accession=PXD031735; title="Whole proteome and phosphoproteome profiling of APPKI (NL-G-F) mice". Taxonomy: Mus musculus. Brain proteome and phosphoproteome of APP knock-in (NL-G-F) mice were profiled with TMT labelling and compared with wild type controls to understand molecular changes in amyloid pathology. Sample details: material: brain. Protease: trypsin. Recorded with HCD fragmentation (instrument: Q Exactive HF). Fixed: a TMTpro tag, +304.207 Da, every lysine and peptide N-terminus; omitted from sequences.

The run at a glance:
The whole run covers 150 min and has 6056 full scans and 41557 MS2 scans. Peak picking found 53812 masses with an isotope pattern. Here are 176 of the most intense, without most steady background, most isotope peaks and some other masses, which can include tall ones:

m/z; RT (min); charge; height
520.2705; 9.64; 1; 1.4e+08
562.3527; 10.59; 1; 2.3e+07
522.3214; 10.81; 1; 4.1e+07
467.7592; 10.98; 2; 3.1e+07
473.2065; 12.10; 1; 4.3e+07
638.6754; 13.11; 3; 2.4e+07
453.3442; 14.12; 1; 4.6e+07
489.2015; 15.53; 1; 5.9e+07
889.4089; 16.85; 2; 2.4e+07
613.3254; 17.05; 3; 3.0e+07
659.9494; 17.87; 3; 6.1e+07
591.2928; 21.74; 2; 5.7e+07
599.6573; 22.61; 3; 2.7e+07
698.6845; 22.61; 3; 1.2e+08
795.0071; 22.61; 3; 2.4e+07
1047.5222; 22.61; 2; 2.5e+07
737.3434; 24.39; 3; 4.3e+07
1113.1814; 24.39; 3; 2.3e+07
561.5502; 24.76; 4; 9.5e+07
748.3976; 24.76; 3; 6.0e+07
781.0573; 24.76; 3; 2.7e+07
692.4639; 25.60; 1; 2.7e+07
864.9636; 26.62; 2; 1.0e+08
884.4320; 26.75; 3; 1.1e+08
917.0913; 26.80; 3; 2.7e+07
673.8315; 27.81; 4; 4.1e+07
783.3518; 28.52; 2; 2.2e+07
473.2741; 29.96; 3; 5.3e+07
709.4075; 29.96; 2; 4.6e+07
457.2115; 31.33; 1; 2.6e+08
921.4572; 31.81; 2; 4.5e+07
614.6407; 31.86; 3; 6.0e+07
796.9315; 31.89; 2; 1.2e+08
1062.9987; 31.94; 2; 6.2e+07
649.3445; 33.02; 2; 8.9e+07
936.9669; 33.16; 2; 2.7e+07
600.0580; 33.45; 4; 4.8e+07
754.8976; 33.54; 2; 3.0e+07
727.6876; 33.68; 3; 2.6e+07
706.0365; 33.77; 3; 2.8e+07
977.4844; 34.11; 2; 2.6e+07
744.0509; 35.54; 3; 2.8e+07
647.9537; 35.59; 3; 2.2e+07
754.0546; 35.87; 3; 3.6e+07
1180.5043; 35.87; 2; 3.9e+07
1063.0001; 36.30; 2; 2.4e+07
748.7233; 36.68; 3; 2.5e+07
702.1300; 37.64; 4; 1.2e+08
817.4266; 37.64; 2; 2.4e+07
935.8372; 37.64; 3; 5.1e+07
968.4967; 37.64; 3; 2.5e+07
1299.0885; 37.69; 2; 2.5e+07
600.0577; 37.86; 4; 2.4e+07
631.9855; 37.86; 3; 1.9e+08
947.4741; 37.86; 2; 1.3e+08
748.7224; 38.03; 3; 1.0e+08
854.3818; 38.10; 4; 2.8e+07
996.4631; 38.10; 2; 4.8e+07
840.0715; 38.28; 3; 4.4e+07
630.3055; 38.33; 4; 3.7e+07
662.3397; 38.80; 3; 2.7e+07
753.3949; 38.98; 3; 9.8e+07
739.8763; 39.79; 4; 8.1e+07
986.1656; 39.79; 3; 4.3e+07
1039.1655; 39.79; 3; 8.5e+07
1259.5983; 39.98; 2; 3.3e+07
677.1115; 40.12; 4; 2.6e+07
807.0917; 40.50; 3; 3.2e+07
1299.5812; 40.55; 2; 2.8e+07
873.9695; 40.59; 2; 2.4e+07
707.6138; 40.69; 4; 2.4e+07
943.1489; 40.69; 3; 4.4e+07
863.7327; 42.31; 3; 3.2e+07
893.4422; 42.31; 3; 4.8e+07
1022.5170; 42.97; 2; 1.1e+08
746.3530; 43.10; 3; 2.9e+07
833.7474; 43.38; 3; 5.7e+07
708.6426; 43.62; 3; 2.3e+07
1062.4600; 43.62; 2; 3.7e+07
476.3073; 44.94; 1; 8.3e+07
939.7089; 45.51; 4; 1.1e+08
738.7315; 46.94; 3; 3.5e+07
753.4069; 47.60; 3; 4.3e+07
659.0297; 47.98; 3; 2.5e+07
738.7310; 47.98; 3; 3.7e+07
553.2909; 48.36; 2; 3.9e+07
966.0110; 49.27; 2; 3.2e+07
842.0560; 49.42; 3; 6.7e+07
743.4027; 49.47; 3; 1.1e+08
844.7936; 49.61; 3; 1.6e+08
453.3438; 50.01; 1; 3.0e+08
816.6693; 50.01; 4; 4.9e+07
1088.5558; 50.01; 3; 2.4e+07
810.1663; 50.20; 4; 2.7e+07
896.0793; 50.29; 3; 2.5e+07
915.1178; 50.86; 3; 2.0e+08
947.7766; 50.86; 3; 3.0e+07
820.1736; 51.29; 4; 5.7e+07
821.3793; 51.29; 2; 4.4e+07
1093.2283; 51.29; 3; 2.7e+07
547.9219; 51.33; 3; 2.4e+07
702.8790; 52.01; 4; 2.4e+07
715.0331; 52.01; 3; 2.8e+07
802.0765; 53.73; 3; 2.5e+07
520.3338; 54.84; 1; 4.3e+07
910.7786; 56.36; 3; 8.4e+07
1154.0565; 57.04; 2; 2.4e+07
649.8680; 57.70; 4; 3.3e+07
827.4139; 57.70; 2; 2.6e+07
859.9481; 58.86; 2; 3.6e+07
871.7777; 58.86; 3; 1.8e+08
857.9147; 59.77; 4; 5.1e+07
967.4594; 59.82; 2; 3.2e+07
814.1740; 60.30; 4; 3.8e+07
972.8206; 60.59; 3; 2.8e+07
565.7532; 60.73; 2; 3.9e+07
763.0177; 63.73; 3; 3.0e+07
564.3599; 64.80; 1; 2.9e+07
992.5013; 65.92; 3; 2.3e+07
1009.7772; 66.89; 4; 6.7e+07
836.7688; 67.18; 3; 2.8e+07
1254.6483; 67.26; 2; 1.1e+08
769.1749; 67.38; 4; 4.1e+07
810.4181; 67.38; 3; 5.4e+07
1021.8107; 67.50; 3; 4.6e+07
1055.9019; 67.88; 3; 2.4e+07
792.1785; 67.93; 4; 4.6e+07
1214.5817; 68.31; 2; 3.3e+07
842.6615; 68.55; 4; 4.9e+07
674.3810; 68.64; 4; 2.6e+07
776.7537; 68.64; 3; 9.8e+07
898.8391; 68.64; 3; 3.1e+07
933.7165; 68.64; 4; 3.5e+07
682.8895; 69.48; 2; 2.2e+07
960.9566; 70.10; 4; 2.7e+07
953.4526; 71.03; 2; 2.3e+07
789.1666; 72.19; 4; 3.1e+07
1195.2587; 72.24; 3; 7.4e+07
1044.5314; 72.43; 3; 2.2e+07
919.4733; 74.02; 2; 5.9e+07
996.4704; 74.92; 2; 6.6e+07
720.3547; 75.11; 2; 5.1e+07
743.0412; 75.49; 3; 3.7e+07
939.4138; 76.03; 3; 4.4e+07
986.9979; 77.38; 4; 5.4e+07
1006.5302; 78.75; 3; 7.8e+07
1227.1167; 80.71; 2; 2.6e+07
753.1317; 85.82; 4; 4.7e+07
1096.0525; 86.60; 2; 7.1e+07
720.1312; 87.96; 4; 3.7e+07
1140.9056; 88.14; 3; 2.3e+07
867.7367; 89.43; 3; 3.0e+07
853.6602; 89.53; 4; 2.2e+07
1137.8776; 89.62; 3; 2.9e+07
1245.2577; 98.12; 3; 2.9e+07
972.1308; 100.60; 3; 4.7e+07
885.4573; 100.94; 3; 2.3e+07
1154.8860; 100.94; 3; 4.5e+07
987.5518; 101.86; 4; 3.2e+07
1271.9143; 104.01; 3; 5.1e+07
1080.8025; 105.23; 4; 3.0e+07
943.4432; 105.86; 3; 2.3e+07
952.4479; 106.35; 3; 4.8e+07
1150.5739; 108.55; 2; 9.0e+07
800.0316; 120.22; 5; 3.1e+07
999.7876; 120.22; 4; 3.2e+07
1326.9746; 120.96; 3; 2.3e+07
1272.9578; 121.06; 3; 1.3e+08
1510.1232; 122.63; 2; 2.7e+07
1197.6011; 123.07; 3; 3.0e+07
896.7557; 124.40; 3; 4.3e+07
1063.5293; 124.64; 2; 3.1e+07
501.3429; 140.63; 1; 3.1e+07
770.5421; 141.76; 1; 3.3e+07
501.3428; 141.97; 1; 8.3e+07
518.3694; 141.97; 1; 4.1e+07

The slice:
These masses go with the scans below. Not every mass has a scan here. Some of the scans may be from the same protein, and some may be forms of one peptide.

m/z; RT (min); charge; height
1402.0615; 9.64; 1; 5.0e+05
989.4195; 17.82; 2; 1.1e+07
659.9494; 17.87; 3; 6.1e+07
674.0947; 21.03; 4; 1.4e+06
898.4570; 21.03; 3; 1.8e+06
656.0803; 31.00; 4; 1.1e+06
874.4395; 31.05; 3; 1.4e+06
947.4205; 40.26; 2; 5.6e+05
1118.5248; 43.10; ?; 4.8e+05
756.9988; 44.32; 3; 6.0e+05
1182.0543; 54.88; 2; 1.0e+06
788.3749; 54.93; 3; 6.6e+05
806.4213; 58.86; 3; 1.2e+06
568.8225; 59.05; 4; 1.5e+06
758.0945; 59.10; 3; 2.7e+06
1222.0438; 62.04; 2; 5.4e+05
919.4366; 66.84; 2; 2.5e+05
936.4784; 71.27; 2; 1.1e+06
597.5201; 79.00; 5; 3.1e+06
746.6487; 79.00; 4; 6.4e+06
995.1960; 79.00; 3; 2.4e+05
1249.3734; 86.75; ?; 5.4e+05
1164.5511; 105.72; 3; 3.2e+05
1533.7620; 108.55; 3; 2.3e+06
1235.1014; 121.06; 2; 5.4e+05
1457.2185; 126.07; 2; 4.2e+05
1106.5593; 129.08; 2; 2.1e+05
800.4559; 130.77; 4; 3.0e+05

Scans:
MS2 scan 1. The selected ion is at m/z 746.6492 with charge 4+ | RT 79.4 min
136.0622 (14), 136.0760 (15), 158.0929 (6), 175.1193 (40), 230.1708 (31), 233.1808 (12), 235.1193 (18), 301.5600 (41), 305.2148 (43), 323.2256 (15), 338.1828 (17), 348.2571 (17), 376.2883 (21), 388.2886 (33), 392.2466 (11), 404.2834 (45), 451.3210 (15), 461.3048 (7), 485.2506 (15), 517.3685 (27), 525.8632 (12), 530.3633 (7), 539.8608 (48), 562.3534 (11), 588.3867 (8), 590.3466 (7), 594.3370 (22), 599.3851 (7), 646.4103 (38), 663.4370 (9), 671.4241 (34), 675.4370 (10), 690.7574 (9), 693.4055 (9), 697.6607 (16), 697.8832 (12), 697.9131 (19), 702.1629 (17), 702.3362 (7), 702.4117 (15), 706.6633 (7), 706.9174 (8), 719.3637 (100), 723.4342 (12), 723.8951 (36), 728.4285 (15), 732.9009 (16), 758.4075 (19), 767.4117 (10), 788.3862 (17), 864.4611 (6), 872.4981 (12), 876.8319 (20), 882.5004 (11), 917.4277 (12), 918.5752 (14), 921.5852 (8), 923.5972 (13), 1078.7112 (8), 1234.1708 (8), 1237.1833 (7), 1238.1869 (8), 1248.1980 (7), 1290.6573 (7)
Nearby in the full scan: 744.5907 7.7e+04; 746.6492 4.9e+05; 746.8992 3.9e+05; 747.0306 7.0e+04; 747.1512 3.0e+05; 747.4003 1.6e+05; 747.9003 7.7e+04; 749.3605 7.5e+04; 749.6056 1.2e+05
Explained peaks: imm(Y) = 136.0760 | y1-NH3 = 158.0929 | y1 = 175.1193 | internal PH = 235.1193 | whole tag = 305.2148 | y2 = 338.1828 | a1 = 376.2883 | b1 = 404.2834 | y3 = 485.2506 | b2 = 517.3685 | internal KP = 530.3633 | b4++ = 539.8608 | internal EK = 562.3534 | b5++ = 588.3867 | b3 = 646.4103 | b7-H3PO4++ = 671.4241 | internal LEK = 675.4370 | y5-NH3 = 702.3362 | y5 = 719.3637 | y9-H3PO4++ = 723.8951 | y6-H3PO4 = 788.3862 | y7-H3PO4 = 917.4277 | b4 = 1078.7112 | y15++ = 1290.6573
Peptide call: VLEKPPS[+79.9663]PKES[+79.9663]PHFYR, secure

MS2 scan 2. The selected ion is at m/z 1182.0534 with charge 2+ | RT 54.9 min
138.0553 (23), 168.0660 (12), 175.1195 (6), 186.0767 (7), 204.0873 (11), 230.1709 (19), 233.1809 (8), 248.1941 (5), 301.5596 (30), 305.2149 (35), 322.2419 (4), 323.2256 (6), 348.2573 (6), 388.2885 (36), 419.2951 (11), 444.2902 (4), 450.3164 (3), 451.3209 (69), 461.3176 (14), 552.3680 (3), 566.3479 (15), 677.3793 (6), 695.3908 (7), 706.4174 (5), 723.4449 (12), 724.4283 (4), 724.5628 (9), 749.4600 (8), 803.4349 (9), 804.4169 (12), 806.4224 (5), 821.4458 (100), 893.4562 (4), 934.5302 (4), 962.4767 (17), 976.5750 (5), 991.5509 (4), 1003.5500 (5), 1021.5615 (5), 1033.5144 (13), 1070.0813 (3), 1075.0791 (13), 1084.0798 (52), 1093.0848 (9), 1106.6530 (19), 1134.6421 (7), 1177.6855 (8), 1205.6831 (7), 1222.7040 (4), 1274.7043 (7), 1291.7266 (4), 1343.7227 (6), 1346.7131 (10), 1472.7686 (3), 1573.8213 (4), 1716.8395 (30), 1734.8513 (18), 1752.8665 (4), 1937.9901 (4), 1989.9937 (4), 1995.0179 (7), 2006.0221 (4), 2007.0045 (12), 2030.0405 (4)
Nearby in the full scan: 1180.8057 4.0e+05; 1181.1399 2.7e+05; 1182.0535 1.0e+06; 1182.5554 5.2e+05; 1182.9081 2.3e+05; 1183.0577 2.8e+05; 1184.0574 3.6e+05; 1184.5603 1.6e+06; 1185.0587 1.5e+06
Explained peaks: whole tag = 305.2149 | y1 = 451.3209 | b1 = 461.3176 | y2 = 566.3479 | y3-H2O = 677.3793 | y3 = 695.3908 | b4 = 706.4174 | b5-H2O = 803.4349 | b5-NH3 = 804.4169 | y4-H2O = 806.4224 | b5 = 821.4458 | y5-H3PO4 = 893.4562 | b6 = 934.5302 | b7-H2O = 1003.5500 | b7 = 1021.5615 | a8 = 1106.6530 | b8 = 1134.6421 | a9 = 1177.6855 | b9 = 1205.6831 | b10-H3PO4 = 1274.7043
Peptide call: RASSDLSIAS[+79.9663]S[+79.9663]EEDK, secure

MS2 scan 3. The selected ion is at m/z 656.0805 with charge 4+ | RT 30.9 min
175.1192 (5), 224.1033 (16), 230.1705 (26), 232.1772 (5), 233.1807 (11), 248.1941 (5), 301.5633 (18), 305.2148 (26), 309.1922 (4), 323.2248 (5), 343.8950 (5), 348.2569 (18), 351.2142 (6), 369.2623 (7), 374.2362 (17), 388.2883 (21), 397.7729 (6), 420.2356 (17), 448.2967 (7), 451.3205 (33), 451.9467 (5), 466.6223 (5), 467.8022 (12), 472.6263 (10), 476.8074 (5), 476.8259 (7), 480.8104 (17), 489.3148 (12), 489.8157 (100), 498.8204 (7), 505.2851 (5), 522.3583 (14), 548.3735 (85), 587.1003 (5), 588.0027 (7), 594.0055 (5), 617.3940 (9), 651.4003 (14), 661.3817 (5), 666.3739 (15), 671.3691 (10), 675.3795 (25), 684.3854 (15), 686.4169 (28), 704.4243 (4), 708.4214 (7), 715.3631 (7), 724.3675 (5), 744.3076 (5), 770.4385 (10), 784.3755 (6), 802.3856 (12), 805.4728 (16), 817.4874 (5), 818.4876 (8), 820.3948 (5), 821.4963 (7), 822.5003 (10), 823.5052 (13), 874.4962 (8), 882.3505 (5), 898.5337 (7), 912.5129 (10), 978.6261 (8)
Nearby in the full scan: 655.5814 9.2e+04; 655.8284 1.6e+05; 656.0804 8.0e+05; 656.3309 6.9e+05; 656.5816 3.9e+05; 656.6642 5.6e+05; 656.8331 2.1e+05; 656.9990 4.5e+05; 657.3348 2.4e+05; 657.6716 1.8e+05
Explained peaks: whole tag = 305.2148 | internal PPR = 351.2142 | b1++ = 369.2623 | b2++ = 397.7729 | b3++ = 448.2967 | y1 = 451.3205 | b4-H3PO4++ = 489.8157 | y2 = 548.3735 | y3-H3PO4 = 617.3940 | y4-H3PO4 = 704.4243 | y10-H3PO4++ = 724.3675 | internal PPRS[+79.9663]PE = 744.3076 | b4-H3PO4 = 978.6261
Peptide call: KGTT[+79.9663]PPRS[+79.9663]PESS[+79.9663]PK, probable; else KGTT[+79.9663]PPRS[+79.9663]PES[+79.9663]SPK, outside chance
These differ only in where the modification sits.

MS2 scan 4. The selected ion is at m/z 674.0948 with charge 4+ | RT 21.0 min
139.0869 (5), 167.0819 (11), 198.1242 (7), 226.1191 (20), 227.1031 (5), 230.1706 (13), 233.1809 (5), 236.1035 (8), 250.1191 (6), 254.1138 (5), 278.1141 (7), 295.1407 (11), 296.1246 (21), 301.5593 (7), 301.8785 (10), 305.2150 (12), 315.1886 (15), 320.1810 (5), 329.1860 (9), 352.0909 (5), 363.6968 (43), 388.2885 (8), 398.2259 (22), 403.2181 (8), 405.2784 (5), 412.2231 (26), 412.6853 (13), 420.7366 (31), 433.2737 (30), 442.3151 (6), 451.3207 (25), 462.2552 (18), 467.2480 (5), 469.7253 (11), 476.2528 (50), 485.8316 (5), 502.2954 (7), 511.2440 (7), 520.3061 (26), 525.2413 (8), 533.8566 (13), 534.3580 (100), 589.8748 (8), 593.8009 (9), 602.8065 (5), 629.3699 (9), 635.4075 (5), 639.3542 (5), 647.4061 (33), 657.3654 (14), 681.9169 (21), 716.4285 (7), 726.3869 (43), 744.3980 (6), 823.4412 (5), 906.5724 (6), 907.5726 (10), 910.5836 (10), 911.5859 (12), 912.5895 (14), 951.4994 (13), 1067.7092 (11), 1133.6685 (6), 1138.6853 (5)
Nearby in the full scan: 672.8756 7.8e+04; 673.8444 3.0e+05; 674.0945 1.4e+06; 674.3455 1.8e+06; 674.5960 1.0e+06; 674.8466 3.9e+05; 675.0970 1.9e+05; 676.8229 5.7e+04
Explained peaks: internal PQ-CO = 198.1242 | internal PQ = 226.1191 | internal PE = 227.1031 | whole tag = 305.2150 | b3-H2O++ = 320.1810 | b3++ = 329.1860 | internal PSS[+79.9663] = 352.0909 | b4-H3PO4++ = 363.6968 | a1 = 405.2784 | b5-H3PO4++ = 412.2231 | b4++ = 412.6853 | b1 = 433.2737 | y2++ = 442.3151 | y1 = 451.3207 | b6-H3PO4++ = 476.2528 | y3++ = 485.8316 | b2-H2O = 502.2954 | b2 = 520.3061 | b6++ = 525.2413 | y4++ = 534.3580 | y5-H2O++ = 589.8748 | a3 = 629.3699 | b3-H2O = 639.3542 | y6++ = 647.4061 | b3 = 657.3654 | y7-H3PO4++ = 681.9169 | b4-H3PO4 = 726.3869 | b5-H3PO4 = 823.4412 | b6-H3PO4 = 951.4994 | y4 = 1067.7092
Peptide call: QSHS[+79.9663]PQPSS[+79.9663]PEPSKK, probable

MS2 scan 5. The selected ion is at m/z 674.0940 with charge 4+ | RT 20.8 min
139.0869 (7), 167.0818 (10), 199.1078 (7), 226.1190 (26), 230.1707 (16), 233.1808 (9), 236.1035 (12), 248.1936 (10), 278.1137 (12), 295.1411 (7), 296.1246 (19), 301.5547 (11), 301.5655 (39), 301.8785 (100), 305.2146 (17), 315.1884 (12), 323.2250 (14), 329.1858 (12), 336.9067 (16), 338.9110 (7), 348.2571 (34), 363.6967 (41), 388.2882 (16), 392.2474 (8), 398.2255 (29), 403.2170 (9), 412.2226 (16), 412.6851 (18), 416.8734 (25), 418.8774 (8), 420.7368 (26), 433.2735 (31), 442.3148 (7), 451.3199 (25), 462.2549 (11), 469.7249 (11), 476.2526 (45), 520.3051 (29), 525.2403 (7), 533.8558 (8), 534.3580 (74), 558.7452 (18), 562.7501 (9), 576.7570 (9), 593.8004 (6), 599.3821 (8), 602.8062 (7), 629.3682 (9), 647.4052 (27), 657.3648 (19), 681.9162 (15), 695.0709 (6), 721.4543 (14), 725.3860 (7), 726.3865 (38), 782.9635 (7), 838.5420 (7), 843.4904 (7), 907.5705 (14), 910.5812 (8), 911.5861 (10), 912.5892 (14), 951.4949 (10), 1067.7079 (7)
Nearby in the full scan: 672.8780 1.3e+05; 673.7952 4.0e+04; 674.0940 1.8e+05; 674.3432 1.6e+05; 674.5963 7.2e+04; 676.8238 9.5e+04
Same precursor as scan 4 and at about the same time. The peaks in common include that scan's b3++, b4++, b6++, y1, y2++, y4, y4++ and y6++.
Explained peaks: whole tag = 305.2146 | b3++ = 329.1858 | b4-H3PO4++ = 363.6967 | b5-H3PO4++ = 412.2226 | b4++ = 412.6851 | b1 = 433.2735 | y2++ = 442.3148 | y1 = 451.3199 | b6-H3PO4++ = 476.2526 | b2 = 520.3051 | b6++ = 525.2403 | y4++ = 534.3580 | a3 = 629.3682 | y6++ = 647.4052 | b3 = 657.3648 | y7-H3PO4++ = 681.9162 | b4-H3PO4 = 726.3865 | internal PEPSK = 843.4904 | b6-H3PO4 = 951.4949 | y4 = 1067.7079
Peptide call: QSHS[+79.9663]PQPSS[+79.9663]PEPSKK, probable

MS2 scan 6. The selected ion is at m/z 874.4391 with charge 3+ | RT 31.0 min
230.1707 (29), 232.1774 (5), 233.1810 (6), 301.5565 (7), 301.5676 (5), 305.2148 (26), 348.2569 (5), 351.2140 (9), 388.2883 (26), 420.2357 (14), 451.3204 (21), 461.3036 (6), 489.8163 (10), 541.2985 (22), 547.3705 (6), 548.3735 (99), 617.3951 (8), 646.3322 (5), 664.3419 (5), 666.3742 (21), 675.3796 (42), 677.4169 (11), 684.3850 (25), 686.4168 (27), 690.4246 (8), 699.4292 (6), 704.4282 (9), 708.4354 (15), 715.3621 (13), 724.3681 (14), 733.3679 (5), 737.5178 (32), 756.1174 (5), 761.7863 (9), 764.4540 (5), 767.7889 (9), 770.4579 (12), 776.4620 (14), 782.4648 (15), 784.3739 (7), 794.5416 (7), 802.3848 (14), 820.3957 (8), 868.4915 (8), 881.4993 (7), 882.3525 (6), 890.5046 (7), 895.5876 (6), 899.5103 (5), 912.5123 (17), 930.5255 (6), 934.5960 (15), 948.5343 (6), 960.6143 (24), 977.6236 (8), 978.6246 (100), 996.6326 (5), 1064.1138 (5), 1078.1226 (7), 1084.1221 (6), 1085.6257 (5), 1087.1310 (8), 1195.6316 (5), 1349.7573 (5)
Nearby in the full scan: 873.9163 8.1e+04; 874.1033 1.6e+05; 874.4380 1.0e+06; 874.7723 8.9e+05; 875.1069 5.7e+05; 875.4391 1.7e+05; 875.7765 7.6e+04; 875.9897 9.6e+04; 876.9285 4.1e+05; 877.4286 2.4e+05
Explained peaks: whole tag = 305.2148 | internal PPR = 351.2140 | y1 = 451.3204 | b4-H3PO4++ = 489.8163 | y2 = 548.3735 | y3-H3PO4 = 617.3951 | y4-H3PO4 = 704.4282 | y10-H3PO4++ = 724.3681 | b1 = 737.5178 | b2 = 794.5416 | b3 = 895.5876 | y6-H3PO4 = 930.5255 | b4-H3PO4 = 978.6246
Peptide call: KGTT[+79.9663]PPRS[+79.9663]PESS[+79.9663]PK, probable

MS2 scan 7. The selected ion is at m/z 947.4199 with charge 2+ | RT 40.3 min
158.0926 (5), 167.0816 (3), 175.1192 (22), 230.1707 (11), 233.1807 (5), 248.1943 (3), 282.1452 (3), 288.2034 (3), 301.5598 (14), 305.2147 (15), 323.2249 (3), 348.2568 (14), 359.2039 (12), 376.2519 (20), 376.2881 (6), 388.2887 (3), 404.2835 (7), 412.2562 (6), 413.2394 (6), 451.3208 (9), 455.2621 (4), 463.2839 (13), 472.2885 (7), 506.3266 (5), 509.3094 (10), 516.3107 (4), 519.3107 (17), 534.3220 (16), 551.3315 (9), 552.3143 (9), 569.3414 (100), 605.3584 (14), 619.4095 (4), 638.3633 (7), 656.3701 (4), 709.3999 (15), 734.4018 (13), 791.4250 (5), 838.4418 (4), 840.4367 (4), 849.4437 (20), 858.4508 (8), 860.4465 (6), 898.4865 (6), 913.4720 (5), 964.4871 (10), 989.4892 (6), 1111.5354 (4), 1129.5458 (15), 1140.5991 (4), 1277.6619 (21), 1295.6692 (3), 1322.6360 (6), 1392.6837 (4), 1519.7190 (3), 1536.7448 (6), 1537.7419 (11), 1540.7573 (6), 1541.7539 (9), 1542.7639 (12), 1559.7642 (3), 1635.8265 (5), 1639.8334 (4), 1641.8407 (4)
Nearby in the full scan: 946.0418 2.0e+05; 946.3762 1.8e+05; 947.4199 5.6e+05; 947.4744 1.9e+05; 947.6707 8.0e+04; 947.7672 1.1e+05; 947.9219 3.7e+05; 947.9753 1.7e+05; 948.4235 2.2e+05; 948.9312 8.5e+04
Explained peaks: y1-NH3 = 158.0926 | y1 = 175.1192 | internal PPS = 282.1452 | y2 = 288.2034 | whole tag = 305.2147 | a1 = 348.2568 | b1 = 376.2519 | y4-NH3 = 455.2621 | b2 = 463.2839 | y4 = 472.2885 | a3 = 506.3266 | b3-H2O = 516.3107 | b3 = 534.3220 | y5-H2O = 551.3315 | y5-NH3 = 552.3143 | y5 = 569.3414 | b4 = 605.3584 | y6-H3PO4 = 638.3633 | y7-H3PO4 = 709.3999 | b5 = 734.4018 | b6 = 791.4250 | y8-H3PO4 = 838.4418 | b7-H3PO4 = 860.4465 | b8-H3PO4 = 989.4892
Peptide call: ASAAEGS[+79.9663]EAS[+79.9663]PPSLR, secure

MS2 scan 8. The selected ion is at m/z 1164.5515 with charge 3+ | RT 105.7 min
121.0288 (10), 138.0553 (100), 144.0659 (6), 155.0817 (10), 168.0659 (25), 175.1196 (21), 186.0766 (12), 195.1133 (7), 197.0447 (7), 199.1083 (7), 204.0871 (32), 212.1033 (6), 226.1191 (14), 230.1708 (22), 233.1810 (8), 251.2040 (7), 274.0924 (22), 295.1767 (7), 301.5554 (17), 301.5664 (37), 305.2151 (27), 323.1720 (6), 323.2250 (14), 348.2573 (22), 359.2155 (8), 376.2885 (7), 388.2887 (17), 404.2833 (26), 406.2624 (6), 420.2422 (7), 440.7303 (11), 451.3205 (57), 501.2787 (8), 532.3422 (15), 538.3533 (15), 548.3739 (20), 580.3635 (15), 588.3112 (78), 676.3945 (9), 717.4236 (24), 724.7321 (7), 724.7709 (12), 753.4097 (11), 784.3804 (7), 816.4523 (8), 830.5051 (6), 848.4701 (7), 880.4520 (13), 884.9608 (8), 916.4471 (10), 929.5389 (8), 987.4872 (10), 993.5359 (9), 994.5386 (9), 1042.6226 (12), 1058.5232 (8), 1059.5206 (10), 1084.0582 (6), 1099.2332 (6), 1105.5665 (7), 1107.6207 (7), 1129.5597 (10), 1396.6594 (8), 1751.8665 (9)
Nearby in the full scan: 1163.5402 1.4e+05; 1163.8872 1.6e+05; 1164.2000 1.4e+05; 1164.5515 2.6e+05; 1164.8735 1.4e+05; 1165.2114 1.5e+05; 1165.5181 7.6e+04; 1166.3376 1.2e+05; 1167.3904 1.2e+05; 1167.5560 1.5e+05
Explained peaks: y1 = 175.1196 | whole tag = 305.2151 | b1 = 406.2624 | y5 = 501.2787 | y6 = 588.3112 | y10 = 916.4471 | y11 = 987.4872 | y12 = 1058.5232 | y12 13C = 1059.5206 | y13 = 1129.5597 | y19 = 1751.8665
Peptide call: TS[+79.9663]LASLRS[+79.9663]EQSNGSVLHEAAAAAADSPAGTR picked at isotope +2, outside chance; else TSLAS[+79.9663]LRS[+79.9663]EQSNGSVLHEAAAAAADSPAGTR picked at isotope +2, outside chance; else TS[+79.9663]LAS[+79.9663]LRSEQSNGSVLHEAAAAAADSPAGTR picked at isotope +2, outside chance; else TS[+79.9663]LASLRSEQS[+79.9663]NGSVLHEAAAAAADSPAGTR picked at isotope +2, outside chance
These differ only in where the modification sits.

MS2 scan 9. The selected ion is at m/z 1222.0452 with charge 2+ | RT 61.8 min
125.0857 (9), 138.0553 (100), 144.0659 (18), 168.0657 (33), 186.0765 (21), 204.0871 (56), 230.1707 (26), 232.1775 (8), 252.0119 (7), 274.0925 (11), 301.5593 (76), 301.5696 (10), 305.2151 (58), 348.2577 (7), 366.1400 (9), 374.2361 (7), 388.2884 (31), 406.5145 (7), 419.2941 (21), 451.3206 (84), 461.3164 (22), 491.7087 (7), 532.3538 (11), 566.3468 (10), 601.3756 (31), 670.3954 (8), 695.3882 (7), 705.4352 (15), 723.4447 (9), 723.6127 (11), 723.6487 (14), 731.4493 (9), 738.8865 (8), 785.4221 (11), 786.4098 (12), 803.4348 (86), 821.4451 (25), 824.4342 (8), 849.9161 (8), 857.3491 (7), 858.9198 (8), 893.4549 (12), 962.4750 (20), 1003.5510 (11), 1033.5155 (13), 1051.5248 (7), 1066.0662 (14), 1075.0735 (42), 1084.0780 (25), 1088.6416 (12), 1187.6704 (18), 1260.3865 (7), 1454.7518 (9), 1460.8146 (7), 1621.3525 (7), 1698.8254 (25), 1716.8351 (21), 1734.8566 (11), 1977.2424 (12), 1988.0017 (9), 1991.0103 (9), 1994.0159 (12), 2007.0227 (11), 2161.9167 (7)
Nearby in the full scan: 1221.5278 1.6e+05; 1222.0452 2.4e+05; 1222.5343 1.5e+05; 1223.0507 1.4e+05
Compared with scan 2, the neutral mass is about 79.98 Da heavier. Recurring here: that scan's b1, b5, y1, y2 and y3.
Explained peaks: whole tag = 305.2151 | y1 = 451.3206 | b1 = 461.3164 | b2 = 532.3538 | y2 = 566.3468 | b3-H2O = 601.3756 | y3 = 695.3882 | b5-H2O = 803.4348 | b5 = 821.4451 | y4 = 824.4342 | y5-H3PO4 = 893.4549 | b7-H3PO4 = 1003.5510 | b9-H3PO4 = 1187.6704
Peptide call: RASSDLS[+79.9663]IAS[+79.9663]S[+79.9663]EEDK, probable; else RAS[+79.9663]SDLSIAS[+79.9663]S[+79.9663]EEDK, outside chance
These differ only in where the modification sits.

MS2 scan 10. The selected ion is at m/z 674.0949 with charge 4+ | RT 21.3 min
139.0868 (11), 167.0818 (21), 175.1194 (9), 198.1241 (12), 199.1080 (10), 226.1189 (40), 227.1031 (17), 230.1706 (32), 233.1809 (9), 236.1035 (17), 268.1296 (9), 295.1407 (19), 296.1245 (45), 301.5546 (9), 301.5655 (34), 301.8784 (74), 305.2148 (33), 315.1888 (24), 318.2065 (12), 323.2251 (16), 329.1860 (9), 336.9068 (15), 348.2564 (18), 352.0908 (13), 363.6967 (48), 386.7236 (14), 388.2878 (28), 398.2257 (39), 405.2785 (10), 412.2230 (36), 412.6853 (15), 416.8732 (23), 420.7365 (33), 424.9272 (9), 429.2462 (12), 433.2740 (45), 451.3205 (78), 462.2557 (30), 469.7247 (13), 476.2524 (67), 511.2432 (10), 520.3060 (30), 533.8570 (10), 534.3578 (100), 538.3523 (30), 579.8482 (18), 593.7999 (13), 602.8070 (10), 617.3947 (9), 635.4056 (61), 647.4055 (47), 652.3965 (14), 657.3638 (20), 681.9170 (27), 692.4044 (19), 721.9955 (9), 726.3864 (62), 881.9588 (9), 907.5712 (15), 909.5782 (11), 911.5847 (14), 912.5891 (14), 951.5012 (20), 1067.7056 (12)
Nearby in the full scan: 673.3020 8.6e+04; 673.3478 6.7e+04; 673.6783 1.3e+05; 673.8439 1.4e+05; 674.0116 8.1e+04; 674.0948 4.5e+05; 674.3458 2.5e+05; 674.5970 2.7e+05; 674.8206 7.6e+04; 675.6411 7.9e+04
The same precursor as scan 4 and at about the same time. The peaks in common include that scan's b2, b3, b3++, b4++, y1, y4, y4++ and y6++.
Explained peaks: whole tag = 305.2148 | b3++ = 329.1860 | internal PSS[+79.9663] = 352.0908 | b4-H3PO4++ = 363.6967 | a1 = 405.2785 | b5-H3PO4++ = 412.2230 | b4++ = 412.6853 | b1 = 433.2740 | y1 = 451.3205 | b6-H3PO4++ = 476.2524 | b2 = 520.3060 | y4++ = 534.3578 | internal PSK = 617.3947 | y6++ = 647.4055 | b3 = 657.3638 | y7-H3PO4++ = 681.9170 | b4-H3PO4 = 726.3864 | b6-H3PO4 = 951.5012 | y4 = 1067.7056
Peptide call: QSHS[+79.9663]PQPSS[+79.9663]PEPSKK, probable

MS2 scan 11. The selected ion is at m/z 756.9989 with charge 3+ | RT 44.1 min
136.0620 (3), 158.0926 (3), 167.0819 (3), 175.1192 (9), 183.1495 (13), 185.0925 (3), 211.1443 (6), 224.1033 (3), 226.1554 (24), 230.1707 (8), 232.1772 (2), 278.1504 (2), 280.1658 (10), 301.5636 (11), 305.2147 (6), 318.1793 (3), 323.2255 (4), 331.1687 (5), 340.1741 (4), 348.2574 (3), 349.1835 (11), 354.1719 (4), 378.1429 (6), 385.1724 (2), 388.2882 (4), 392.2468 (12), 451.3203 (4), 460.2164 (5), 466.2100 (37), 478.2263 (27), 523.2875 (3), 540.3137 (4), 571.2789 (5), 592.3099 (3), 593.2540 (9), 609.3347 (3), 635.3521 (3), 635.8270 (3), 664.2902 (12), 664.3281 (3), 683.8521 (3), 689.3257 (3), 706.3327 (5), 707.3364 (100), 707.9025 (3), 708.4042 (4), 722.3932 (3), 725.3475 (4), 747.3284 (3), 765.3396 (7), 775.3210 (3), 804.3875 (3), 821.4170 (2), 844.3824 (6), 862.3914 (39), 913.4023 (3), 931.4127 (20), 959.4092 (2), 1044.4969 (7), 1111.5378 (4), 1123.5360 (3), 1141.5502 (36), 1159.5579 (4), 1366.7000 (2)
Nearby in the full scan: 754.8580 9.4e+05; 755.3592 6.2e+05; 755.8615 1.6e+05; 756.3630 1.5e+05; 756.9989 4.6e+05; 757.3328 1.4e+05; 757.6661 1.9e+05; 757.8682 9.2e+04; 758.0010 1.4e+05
Explained peaks: -
Peptide call: none found

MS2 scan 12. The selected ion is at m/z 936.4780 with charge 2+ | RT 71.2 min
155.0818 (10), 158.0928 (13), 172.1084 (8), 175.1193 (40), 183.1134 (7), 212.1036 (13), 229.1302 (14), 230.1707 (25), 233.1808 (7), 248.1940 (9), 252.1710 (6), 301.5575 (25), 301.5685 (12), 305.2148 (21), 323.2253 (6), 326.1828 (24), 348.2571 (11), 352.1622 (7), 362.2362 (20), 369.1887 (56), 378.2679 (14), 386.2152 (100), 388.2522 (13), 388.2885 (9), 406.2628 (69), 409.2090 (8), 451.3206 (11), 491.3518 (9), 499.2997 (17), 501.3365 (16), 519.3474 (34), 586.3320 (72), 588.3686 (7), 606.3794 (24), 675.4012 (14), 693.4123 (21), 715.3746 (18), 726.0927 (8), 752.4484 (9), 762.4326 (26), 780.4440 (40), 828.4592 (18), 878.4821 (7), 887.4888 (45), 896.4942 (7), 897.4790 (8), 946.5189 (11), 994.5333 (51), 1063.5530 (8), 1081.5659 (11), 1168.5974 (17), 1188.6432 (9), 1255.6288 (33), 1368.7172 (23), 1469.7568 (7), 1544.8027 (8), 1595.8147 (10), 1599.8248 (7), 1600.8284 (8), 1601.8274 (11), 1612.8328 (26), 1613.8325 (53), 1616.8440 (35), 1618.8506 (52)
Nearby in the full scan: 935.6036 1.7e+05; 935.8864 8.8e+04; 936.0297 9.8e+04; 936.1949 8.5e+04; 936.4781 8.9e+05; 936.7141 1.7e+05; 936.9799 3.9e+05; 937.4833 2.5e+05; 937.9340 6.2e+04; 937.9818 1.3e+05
Explained peaks: internal PG = 155.0818 | y1-NH3 = 158.0928 | y1 = 175.1193 | internal PGG = 212.1036 | whole tag = 305.2148 | y4-NH3 = 369.1887 | a1 = 378.2679 | y4 = 386.2152 | b1 = 406.2628 | a2 = 491.3518 | y5 = 499.2997 | b2-H2O = 501.3365 | b2 = 519.3474 | y6 = 586.3320 | b3-H2O = 588.3686 | b3 = 606.3794 | b4-H2O = 675.4012 | b4 = 693.4123 | y7 = 715.3746 | a5 = 752.4484 | b5-H2O = 762.4326 | b5 = 780.4440 | y8 = 828.4592 | precursor-H3PO4++ = 887.4888 | y9-H3PO4 = 897.4790 | b7-H3PO4 = 946.5189 | y10-H3PO4 = 994.5333 | y11-H3PO4 = 1081.5659 | y12-H3PO4 = 1168.5974 | b9-H3PO4 = 1188.6432 | y13-H3PO4 = 1255.6288 | y14-H3PO4 = 1368.7172
Peptide call: TISSSPS[+79.9663]IESLPGGR, secure

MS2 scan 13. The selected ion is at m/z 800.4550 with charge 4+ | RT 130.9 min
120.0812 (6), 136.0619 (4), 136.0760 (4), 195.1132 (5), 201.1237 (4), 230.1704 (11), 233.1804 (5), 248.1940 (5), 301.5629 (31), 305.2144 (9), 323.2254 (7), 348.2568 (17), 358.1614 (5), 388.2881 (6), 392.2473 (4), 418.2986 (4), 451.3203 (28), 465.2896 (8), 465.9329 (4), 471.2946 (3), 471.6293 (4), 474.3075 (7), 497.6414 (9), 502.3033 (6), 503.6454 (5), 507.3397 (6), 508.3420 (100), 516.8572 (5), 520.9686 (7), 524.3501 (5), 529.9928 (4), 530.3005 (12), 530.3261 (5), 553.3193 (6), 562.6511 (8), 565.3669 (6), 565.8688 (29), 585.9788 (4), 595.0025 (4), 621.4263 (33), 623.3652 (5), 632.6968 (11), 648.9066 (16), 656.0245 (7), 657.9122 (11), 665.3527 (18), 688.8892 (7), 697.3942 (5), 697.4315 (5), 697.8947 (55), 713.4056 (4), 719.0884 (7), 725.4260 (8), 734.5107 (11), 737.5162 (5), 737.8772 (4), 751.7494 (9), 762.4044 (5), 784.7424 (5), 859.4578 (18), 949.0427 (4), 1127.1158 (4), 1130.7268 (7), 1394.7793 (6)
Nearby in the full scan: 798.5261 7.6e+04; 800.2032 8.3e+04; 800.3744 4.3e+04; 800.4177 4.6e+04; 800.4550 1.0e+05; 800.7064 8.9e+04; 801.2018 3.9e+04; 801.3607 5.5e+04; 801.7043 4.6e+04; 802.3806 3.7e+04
Explained peaks: internal PP = 195.1132 | whole tag = 305.2144 | internal LED = 358.1614 | y1 = 451.3203 | internal PPPPI = 502.3033 | y2 = 508.3420 | b4++ = 524.3501 | b5-H3PO4++ = 565.8688 | y3 = 621.4263 | b12+++ = 665.3527 | b7-H3PO4++ = 697.8947 | y4 = 734.5107 | b1 = 737.5162 | b7-H2O++ = 737.8772 | b15-H3PO4++ = 1127.1158 | b5-H3PO4 = 1130.7268 | b7-H3PO4 = 1394.7793
Peptide call: KGPRT[+79.9663]PS[+79.9663]PPPPILEDIILGK picked at isotope +1, secure

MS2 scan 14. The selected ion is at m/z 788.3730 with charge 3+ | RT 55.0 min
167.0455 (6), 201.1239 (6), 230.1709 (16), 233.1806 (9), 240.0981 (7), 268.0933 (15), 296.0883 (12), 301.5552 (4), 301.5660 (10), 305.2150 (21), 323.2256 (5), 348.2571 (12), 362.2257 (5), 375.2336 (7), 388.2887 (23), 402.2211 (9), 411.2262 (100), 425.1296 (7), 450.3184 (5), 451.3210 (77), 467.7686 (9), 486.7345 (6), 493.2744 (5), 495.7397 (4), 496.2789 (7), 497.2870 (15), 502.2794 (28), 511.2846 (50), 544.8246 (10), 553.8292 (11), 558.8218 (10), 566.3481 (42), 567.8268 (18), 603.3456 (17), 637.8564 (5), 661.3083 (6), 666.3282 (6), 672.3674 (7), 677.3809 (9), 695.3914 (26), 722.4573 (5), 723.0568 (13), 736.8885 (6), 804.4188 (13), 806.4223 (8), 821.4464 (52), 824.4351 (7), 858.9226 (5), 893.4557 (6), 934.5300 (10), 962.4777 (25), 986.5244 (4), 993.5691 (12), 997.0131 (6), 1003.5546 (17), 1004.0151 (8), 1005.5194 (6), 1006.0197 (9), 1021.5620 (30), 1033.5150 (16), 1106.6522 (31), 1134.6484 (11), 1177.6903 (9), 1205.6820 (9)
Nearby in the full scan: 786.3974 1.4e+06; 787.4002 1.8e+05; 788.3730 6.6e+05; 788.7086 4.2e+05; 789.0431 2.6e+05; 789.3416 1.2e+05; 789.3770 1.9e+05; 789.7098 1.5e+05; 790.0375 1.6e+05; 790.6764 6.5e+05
Same neutral mass as scan 2, at another charge and at about the same time. Recurring here: scan 2's b5, b6, b7, b8, b9, y1, y2 and y3.
Explained peaks: internal LS = 201.1239 | whole tag = 305.2150 | b5-H2O++ = 402.2211 | b5++ = 411.2262 | y1 = 451.3210 | b6++ = 467.7686 | b7-H2O++ = 502.2794 | b7++ = 511.2846 | b8-H2O++ = 558.8218 | y2 = 566.3481 | b8++ = 567.8268 | b9++ = 603.3456 | b10-H3PO4++ = 637.8564 | y3-H2O = 677.3809 | y3 = 695.3914 | b5-NH3 = 804.4188 | y4-H2O = 806.4223 | b5 = 821.4464 | y4 = 824.4351 | y5-H3PO4 = 893.4557 | b6 = 934.5300 | a7 = 993.5691 | b7-H2O = 1003.5546 | b7 = 1021.5620 | a8 = 1106.6522 | b8 = 1134.6484 | a9 = 1177.6903 | b9 = 1205.6820
Peptide call: RASSDLSIAS[+79.9663]S[+79.9663]EEDK, secure

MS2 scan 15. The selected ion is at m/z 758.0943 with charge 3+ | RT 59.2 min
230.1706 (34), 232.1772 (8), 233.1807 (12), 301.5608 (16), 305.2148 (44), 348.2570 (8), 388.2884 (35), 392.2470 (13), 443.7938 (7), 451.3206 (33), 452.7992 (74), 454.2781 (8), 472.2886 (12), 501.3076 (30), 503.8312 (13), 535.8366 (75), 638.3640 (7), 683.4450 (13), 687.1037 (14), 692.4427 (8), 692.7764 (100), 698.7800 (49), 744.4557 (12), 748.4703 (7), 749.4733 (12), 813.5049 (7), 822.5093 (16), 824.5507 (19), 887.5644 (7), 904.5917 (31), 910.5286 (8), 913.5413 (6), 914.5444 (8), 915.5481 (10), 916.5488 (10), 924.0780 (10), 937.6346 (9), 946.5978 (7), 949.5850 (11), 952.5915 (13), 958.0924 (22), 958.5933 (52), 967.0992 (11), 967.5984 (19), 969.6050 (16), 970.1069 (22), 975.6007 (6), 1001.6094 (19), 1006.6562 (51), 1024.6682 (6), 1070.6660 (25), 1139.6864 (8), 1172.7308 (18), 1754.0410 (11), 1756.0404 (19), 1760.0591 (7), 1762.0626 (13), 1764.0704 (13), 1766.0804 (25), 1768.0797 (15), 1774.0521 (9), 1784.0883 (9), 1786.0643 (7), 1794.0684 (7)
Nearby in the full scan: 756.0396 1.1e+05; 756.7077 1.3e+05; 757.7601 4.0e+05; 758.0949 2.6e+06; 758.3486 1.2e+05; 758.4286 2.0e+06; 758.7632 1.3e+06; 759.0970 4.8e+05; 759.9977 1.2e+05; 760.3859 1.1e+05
Explained peaks: whole tag = 305.2148 | b1 = 392.2470 | y5-H2O++ = 443.7938 | y1 = 451.3206 | y5++ = 452.7992 | internal PSLR = 454.2781 | b4-H3PO4++ = 503.8312 | y7-H3PO4++ = 535.8366 | b2 = 824.5507 | y5-NH3 = 887.5644 | y5 = 904.5917 | b3 = 937.6346 | b4-H3PO4 = 1006.6562 | y7-H3PO4 = 1070.6660
Peptide call: SKLS[+79.9663]PS[+79.9663]PSLRK, secure

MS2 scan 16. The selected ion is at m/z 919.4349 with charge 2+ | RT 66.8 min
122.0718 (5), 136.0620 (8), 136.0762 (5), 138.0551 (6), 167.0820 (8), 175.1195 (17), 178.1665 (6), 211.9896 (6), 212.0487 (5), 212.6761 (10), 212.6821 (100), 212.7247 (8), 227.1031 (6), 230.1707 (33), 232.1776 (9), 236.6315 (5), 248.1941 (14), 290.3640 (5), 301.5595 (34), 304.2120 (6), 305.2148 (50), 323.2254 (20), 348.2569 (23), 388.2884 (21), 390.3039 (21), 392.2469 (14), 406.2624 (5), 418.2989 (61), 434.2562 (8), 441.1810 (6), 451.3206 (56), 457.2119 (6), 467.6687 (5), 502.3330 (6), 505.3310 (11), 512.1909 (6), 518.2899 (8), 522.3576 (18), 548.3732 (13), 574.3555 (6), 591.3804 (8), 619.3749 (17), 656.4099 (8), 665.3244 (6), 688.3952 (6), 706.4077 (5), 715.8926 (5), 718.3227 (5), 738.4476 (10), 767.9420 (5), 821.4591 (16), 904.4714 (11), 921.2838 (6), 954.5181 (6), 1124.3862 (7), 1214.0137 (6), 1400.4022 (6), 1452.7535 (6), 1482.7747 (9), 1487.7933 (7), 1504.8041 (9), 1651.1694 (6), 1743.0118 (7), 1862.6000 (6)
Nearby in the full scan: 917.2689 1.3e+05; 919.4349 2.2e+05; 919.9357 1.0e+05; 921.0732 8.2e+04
Explained peaks: whole tag = 305.2148 | a1 = 390.3039 | b1 = 418.2989 | y1 = 451.3206 | b2 = 505.3310 | y2 = 522.3576 | a3 = 591.3804 | b3 = 619.3749 | b4-H2O = 688.3952 | b4 = 706.4077 | y4-H3PO4 = 738.4476 | b6-H3PO4 = 904.4714
Peptide call: ISNSS[+79.9663]EFS[+79.9663]AK, uncertain; else ISNS[+79.9663]SEFS[+79.9663]AK, uncertain
These differ only in where the modification sits.

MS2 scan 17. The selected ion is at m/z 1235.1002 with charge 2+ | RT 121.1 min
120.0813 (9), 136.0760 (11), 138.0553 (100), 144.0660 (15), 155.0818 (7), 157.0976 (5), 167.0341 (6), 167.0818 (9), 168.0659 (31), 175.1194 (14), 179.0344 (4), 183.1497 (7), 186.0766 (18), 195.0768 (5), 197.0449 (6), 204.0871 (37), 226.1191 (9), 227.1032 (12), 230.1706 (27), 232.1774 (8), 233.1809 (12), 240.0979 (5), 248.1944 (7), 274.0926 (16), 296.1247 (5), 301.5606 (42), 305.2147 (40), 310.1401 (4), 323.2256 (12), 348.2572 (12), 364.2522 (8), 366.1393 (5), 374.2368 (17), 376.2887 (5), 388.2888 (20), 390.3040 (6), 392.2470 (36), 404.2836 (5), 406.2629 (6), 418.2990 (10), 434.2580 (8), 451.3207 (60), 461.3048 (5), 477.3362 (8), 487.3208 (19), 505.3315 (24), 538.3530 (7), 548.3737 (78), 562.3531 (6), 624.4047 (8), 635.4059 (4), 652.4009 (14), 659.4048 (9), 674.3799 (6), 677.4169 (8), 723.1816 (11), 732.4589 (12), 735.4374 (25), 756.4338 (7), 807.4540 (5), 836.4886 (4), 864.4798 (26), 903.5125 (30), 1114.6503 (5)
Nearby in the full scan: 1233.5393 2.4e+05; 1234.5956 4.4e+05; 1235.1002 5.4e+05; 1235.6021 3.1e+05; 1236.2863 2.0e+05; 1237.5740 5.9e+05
Explained peaks: imm(F) = 120.0813 | whole tag = 305.2147 | a1 = 364.2522 | b1 = 392.2470 | y1 = 451.3207 | a2 = 477.3362 | b2-H2O = 487.3208 | b2 = 505.3315 | y2 = 548.3737 | a3 = 624.4047 | b3 = 652.4009 | y3-H2O = 659.4048 | y3 = 677.4169 | b4-H3PO4 = 735.4374 | b5-H3PO4 = 864.4798 | y5 = 903.5125
Peptide call: SLFT[+79.9663]EPS[+79.9663]EPLPEEPK picked at isotope +1, secure

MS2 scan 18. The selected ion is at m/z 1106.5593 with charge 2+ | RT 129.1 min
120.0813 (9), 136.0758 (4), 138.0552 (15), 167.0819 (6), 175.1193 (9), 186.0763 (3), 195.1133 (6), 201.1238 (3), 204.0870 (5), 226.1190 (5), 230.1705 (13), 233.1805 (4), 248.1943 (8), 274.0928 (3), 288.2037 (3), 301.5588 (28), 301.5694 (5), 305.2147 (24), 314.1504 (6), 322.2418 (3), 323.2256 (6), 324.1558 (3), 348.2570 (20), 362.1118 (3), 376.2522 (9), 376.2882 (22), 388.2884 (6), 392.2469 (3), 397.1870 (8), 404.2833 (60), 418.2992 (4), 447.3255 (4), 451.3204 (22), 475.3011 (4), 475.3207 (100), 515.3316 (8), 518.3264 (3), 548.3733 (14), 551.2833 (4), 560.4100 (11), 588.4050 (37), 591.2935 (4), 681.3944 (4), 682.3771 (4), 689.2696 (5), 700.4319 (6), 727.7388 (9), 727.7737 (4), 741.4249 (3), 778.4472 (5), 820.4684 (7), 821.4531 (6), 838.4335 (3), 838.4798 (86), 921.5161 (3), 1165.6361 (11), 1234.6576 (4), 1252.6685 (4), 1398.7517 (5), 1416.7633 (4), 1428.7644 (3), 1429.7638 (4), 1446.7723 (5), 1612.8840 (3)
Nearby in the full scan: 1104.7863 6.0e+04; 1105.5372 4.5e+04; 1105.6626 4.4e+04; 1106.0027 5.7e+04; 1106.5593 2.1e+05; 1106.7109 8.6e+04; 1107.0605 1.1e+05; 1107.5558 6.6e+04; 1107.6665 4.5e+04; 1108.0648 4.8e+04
Explained peaks: imm(F) = 120.0813 | y1 = 175.1193 | internal PP = 195.1133 | y2 = 288.2037 | whole tag = 305.2147 | internal PPE = 324.1558 | internal PPS[+79.9663] = 362.1118 | a1 = 376.2882 | b1 = 404.2833 | a2 = 447.3255 | b2 = 475.3207 | y4 = 515.3316 | internal PPELN = 551.2833 | a3 = 560.4100 | b3 = 588.4050 | y6 = 741.4249 | y7-H2O = 820.4684 | y7-NH3 = 821.4531 | y7 = 838.4798 | y8-H3PO4 = 921.5161 | y10-H3PO4 = 1165.6361
Peptide call: VAIPPS[+79.9663]PFT[+79.9663]PPELNLR, secure

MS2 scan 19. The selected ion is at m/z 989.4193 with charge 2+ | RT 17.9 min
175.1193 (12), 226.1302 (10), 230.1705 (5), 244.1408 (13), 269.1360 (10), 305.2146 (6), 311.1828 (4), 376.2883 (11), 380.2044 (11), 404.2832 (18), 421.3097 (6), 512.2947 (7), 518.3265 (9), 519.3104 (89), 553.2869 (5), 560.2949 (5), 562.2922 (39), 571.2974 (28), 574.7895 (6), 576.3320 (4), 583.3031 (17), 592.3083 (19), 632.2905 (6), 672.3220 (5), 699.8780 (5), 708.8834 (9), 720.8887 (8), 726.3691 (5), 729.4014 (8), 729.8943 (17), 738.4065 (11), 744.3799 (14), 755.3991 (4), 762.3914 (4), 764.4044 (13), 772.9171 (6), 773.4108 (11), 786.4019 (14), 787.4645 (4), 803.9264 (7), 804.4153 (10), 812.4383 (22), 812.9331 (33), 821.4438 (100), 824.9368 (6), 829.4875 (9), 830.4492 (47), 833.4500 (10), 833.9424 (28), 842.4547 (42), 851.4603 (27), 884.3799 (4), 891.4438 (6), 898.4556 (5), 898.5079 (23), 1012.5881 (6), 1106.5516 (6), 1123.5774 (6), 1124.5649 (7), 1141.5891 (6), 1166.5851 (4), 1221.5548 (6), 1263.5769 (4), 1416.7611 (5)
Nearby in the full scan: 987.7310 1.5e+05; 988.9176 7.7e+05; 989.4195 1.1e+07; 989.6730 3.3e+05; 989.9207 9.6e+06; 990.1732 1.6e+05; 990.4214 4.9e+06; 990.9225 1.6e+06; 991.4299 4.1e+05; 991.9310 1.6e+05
Explained peaks: y1 = 175.1193 | y2-H3PO4 = 244.1408 | whole tag = 305.2146 | internal GPR = 311.1828 | a1 = 376.2883 | b1 = 404.2832 | b2 = 519.3104 | b3 = 576.3320 | b5 = 829.4875 | y7-H3PO4 = 884.3799 | b6-H3PO4 = 898.5079
Peptide call: VDGPRS[+79.9663]PS[+79.9663]YGRS[+79.9663]R, uncertain; else VDGPRS[+79.9663]PSY[+79.9663]GRS[+79.9663]R, outside chance; else VDGPRS[+79.9663]PS[+79.9663]Y[+79.9663]GRSR, outside chance
These differ only in where the modification sits.

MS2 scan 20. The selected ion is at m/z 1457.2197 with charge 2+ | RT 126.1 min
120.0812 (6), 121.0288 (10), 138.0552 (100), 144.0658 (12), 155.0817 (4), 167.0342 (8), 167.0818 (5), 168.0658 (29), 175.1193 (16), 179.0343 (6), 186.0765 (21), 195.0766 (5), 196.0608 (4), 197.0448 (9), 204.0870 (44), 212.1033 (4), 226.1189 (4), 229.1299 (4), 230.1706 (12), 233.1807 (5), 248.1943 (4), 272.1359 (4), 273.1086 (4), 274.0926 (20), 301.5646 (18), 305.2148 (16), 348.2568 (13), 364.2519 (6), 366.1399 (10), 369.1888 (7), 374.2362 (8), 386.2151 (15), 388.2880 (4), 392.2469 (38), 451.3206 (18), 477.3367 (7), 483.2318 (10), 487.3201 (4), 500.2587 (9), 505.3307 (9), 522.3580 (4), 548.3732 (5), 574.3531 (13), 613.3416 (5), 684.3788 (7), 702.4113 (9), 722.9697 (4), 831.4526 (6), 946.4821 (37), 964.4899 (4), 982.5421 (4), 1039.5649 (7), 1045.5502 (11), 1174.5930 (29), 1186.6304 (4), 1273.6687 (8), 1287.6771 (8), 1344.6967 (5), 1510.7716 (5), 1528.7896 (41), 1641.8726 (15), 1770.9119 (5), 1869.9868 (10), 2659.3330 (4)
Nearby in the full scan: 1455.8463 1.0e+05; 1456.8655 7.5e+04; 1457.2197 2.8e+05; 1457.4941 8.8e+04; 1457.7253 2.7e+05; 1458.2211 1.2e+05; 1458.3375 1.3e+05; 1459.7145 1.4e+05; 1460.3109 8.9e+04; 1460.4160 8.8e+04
Explained peaks: imm(F) = 120.0812 | y1 = 175.1193 | internal NP = 212.1033 | y2-NH3 = 272.1359 | whole tag = 305.2148 | a1 = 364.2519 | y3-NH3 = 369.1888 | y3 = 386.2151 | b1 = 392.2469 | a2 = 477.3367 | y4-NH3 = 483.2318 | b2-H2O = 487.3201 | y4 = 500.2587 | b2 = 505.3307 | b3-H3PO4 = 574.3531 | y5 = 613.3416 | y6 = 684.3788 | b4-H3PO4 = 702.4113 | b5-H3PO4 = 831.4526 | b6-H3PO4 = 946.4821 | y9 = 982.5421 | y10 = 1039.5649 | b7-H3PO4 = 1045.5502 | b8-H3PO4 = 1174.5930 | y11 = 1186.6304 | y12 = 1273.6687 | b9-H3PO4 = 1287.6771 | y13 = 1344.6967 | y15-H2O = 1510.7716 | y15 = 1528.7896 | y16 = 1641.8726 | y17 = 1770.9119 | y18 = 1869.9868
Peptide call: SIS[+79.9663]QEDVELPSASFGGLQALNPNR, probable

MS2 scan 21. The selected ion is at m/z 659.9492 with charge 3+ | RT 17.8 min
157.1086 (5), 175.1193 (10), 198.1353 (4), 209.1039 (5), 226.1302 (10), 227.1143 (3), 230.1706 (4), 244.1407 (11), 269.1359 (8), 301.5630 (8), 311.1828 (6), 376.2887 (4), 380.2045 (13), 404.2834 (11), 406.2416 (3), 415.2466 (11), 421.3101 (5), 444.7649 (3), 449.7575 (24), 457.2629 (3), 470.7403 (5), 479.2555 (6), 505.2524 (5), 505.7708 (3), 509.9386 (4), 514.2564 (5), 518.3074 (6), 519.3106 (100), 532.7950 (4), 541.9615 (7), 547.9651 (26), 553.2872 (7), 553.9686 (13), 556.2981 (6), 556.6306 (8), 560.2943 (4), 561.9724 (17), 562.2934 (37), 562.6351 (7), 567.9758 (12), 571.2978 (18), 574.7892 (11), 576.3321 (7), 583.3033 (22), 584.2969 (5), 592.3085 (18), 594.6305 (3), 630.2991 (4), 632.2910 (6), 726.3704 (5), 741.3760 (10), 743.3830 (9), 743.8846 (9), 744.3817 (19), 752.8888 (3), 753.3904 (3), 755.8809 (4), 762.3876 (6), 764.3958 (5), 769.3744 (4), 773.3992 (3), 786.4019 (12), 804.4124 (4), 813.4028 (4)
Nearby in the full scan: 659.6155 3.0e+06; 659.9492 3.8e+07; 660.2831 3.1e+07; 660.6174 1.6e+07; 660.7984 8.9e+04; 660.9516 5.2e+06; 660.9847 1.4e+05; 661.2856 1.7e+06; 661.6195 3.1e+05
Explained peaks: y1-H2O = 157.1086 | y1 = 175.1193 | y2-H3PO4 = 244.1407 | internal GPR = 311.1828 | a1 = 376.2887 | b1 = 404.2834 | b5-H2O++ = 406.2416 | b5++ = 415.2466 | b6-H3PO4++ = 449.7575 | y4-H3PO4 = 457.2629 | b2 = 519.3106 | b3 = 576.3321
Peptide call: VDGPRS[+79.9663]PS[+79.9663]YGRS[+79.9663]R, uncertain; else VDGPRS[+79.9663]PSY[+79.9663]GRS[+79.9663]R, outside chance
These differ only in where the modification sits.

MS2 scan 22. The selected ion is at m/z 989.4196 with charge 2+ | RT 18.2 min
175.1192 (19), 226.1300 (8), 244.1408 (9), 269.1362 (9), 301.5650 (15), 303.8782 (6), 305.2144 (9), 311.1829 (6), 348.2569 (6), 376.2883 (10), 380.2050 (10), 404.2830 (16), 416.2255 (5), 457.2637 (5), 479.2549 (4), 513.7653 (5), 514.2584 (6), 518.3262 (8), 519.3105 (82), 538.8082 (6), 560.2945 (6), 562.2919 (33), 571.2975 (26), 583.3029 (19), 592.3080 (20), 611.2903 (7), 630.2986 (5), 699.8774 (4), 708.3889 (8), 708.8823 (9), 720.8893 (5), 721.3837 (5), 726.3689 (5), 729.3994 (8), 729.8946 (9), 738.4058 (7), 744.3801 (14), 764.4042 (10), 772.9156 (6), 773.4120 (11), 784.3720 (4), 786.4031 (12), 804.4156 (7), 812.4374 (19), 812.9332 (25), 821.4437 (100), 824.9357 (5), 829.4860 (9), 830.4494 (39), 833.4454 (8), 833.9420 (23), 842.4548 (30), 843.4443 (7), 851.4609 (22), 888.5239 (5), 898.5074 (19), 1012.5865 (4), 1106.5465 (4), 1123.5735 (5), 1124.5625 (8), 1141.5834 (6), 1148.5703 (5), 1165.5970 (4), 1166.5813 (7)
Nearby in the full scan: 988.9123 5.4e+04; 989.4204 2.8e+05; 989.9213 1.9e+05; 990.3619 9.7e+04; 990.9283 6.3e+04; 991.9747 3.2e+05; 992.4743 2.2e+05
Explained peaks: y1 = 175.1192 | y2-H3PO4 = 244.1408 | whole tag = 305.2144 | internal GPR = 311.1829 | a1 = 376.2883 | b1 = 404.2830 | y4-H3PO4 = 457.2637 | b2 = 519.3105 | b5 = 829.4860 | b6-H3PO4 = 898.5074
Peptide call: VDGPRS[+79.9663]PS[+79.9663]YGRS[+79.9663]R, uncertain; else VDGPRS[+79.9663]PSY[+79.9663]GRS[+79.9663]R, outside chance
These differ only in where the modification sits.

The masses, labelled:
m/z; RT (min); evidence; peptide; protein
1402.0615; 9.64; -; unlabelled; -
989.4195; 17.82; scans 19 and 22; VDGPRS[+79.9663]PS[+79.9663]YGRS[+79.9663]R (site uncertain); Srsf1
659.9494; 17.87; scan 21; VDGPRS[+79.9663]PS[+79.9663]YGRS[+79.9663]R (site uncertain); Srsf1
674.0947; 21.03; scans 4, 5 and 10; QSHS[+79.9663]PQPSS[+79.9663]PEPSKK; Jph1
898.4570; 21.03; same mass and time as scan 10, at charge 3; QSHS[+79.9663]PQPSS[+79.9663]PEPSKK; Jph1
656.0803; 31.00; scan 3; KGTT[+79.9663]PPRS[+79.9663]PESS[+79.9663]PK (site uncertain); Jph1
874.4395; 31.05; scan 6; KGTT[+79.9663]PPRS[+79.9663]PESS[+79.9663]PK; Jph1
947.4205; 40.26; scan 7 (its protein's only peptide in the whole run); ASAAEGS[+79.9663]EAS[+79.9663]PPSLR; Kbtbd11 (rests on one peptide)
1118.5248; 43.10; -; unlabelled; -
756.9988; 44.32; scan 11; unlabelled; -
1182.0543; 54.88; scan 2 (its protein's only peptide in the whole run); RASSDLSIAS[+79.9663]S[+79.9663]EEDK; Slk (rests on one peptide)
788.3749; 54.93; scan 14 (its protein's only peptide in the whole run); RASSDLSIAS[+79.9663]S[+79.9663]EEDK; Slk (rests on one peptide)
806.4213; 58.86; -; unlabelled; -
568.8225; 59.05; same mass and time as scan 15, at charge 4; SKLS[+79.9663]PS[+79.9663]PSLRK; Zc3h13
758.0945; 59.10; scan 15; SKLS[+79.9663]PS[+79.9663]PSLRK; Zc3h13
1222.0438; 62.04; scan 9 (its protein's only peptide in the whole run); RASSDLS[+79.9663]IAS[+79.9663]S[+79.9663]EEDK (site uncertain); Slk (rests on one peptide)
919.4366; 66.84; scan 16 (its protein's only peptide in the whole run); ISNSS[+79.9663]EFS[+79.9663]AK (site uncertain); Psd3 (rests on one peptide)
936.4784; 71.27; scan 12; TISSSPS[+79.9663]IESLPGGR; Tbc1d5
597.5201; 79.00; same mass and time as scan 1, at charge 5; VLEKPPS[+79.9663]PKES[+79.9663]PHFYR; Jph1
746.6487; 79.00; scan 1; VLEKPPS[+79.9663]PKES[+79.9663]PHFYR; Jph1
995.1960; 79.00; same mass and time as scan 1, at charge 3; VLEKPPS[+79.9663]PKES[+79.9663]PHFYR; Jph1
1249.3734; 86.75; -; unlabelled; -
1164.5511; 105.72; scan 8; TS[+79.9663]LASLRS[+79.9663]EQSNGSVLHEAAAAAADSPAGTR picked at isotope +2 (only a guess); Jph1, if the peptide is right
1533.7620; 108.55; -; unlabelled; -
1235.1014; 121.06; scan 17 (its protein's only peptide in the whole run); SLFT[+79.9663]EPS[+79.9663]EPLPEEPK picked at isotope +1; Slc30a3 (rests on one peptide)
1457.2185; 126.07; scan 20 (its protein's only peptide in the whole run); SIS[+79.9663]QEDVELPSASFGGLQALNPNR; Fam163b (rests on one peptide)
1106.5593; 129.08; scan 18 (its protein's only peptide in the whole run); VAIPPS[+79.9663]PFT[+79.9663]PPELNLR; Fam217b (rests on one peptide)
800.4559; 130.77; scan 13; KGPRT[+79.9663]PS[+79.9663]PPPPILEDIILGK picked at isotope +1; Zc3h13

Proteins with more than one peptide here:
- Scans 1, 3, 4, 5, 6 and 10: 3 peptides of Junctophilin-1 (Jph1, Q9ET80). These scans cover residues 442-486 of its 660 residues. Scan 8 may belong here too.
- Scans 13 and 15: 2 peptides of Zinc finger CCCH domain-containing protein 13 (Zc3h13, E9Q784). These scans cover residues 204-214 and 259-278 of its 1729 residues.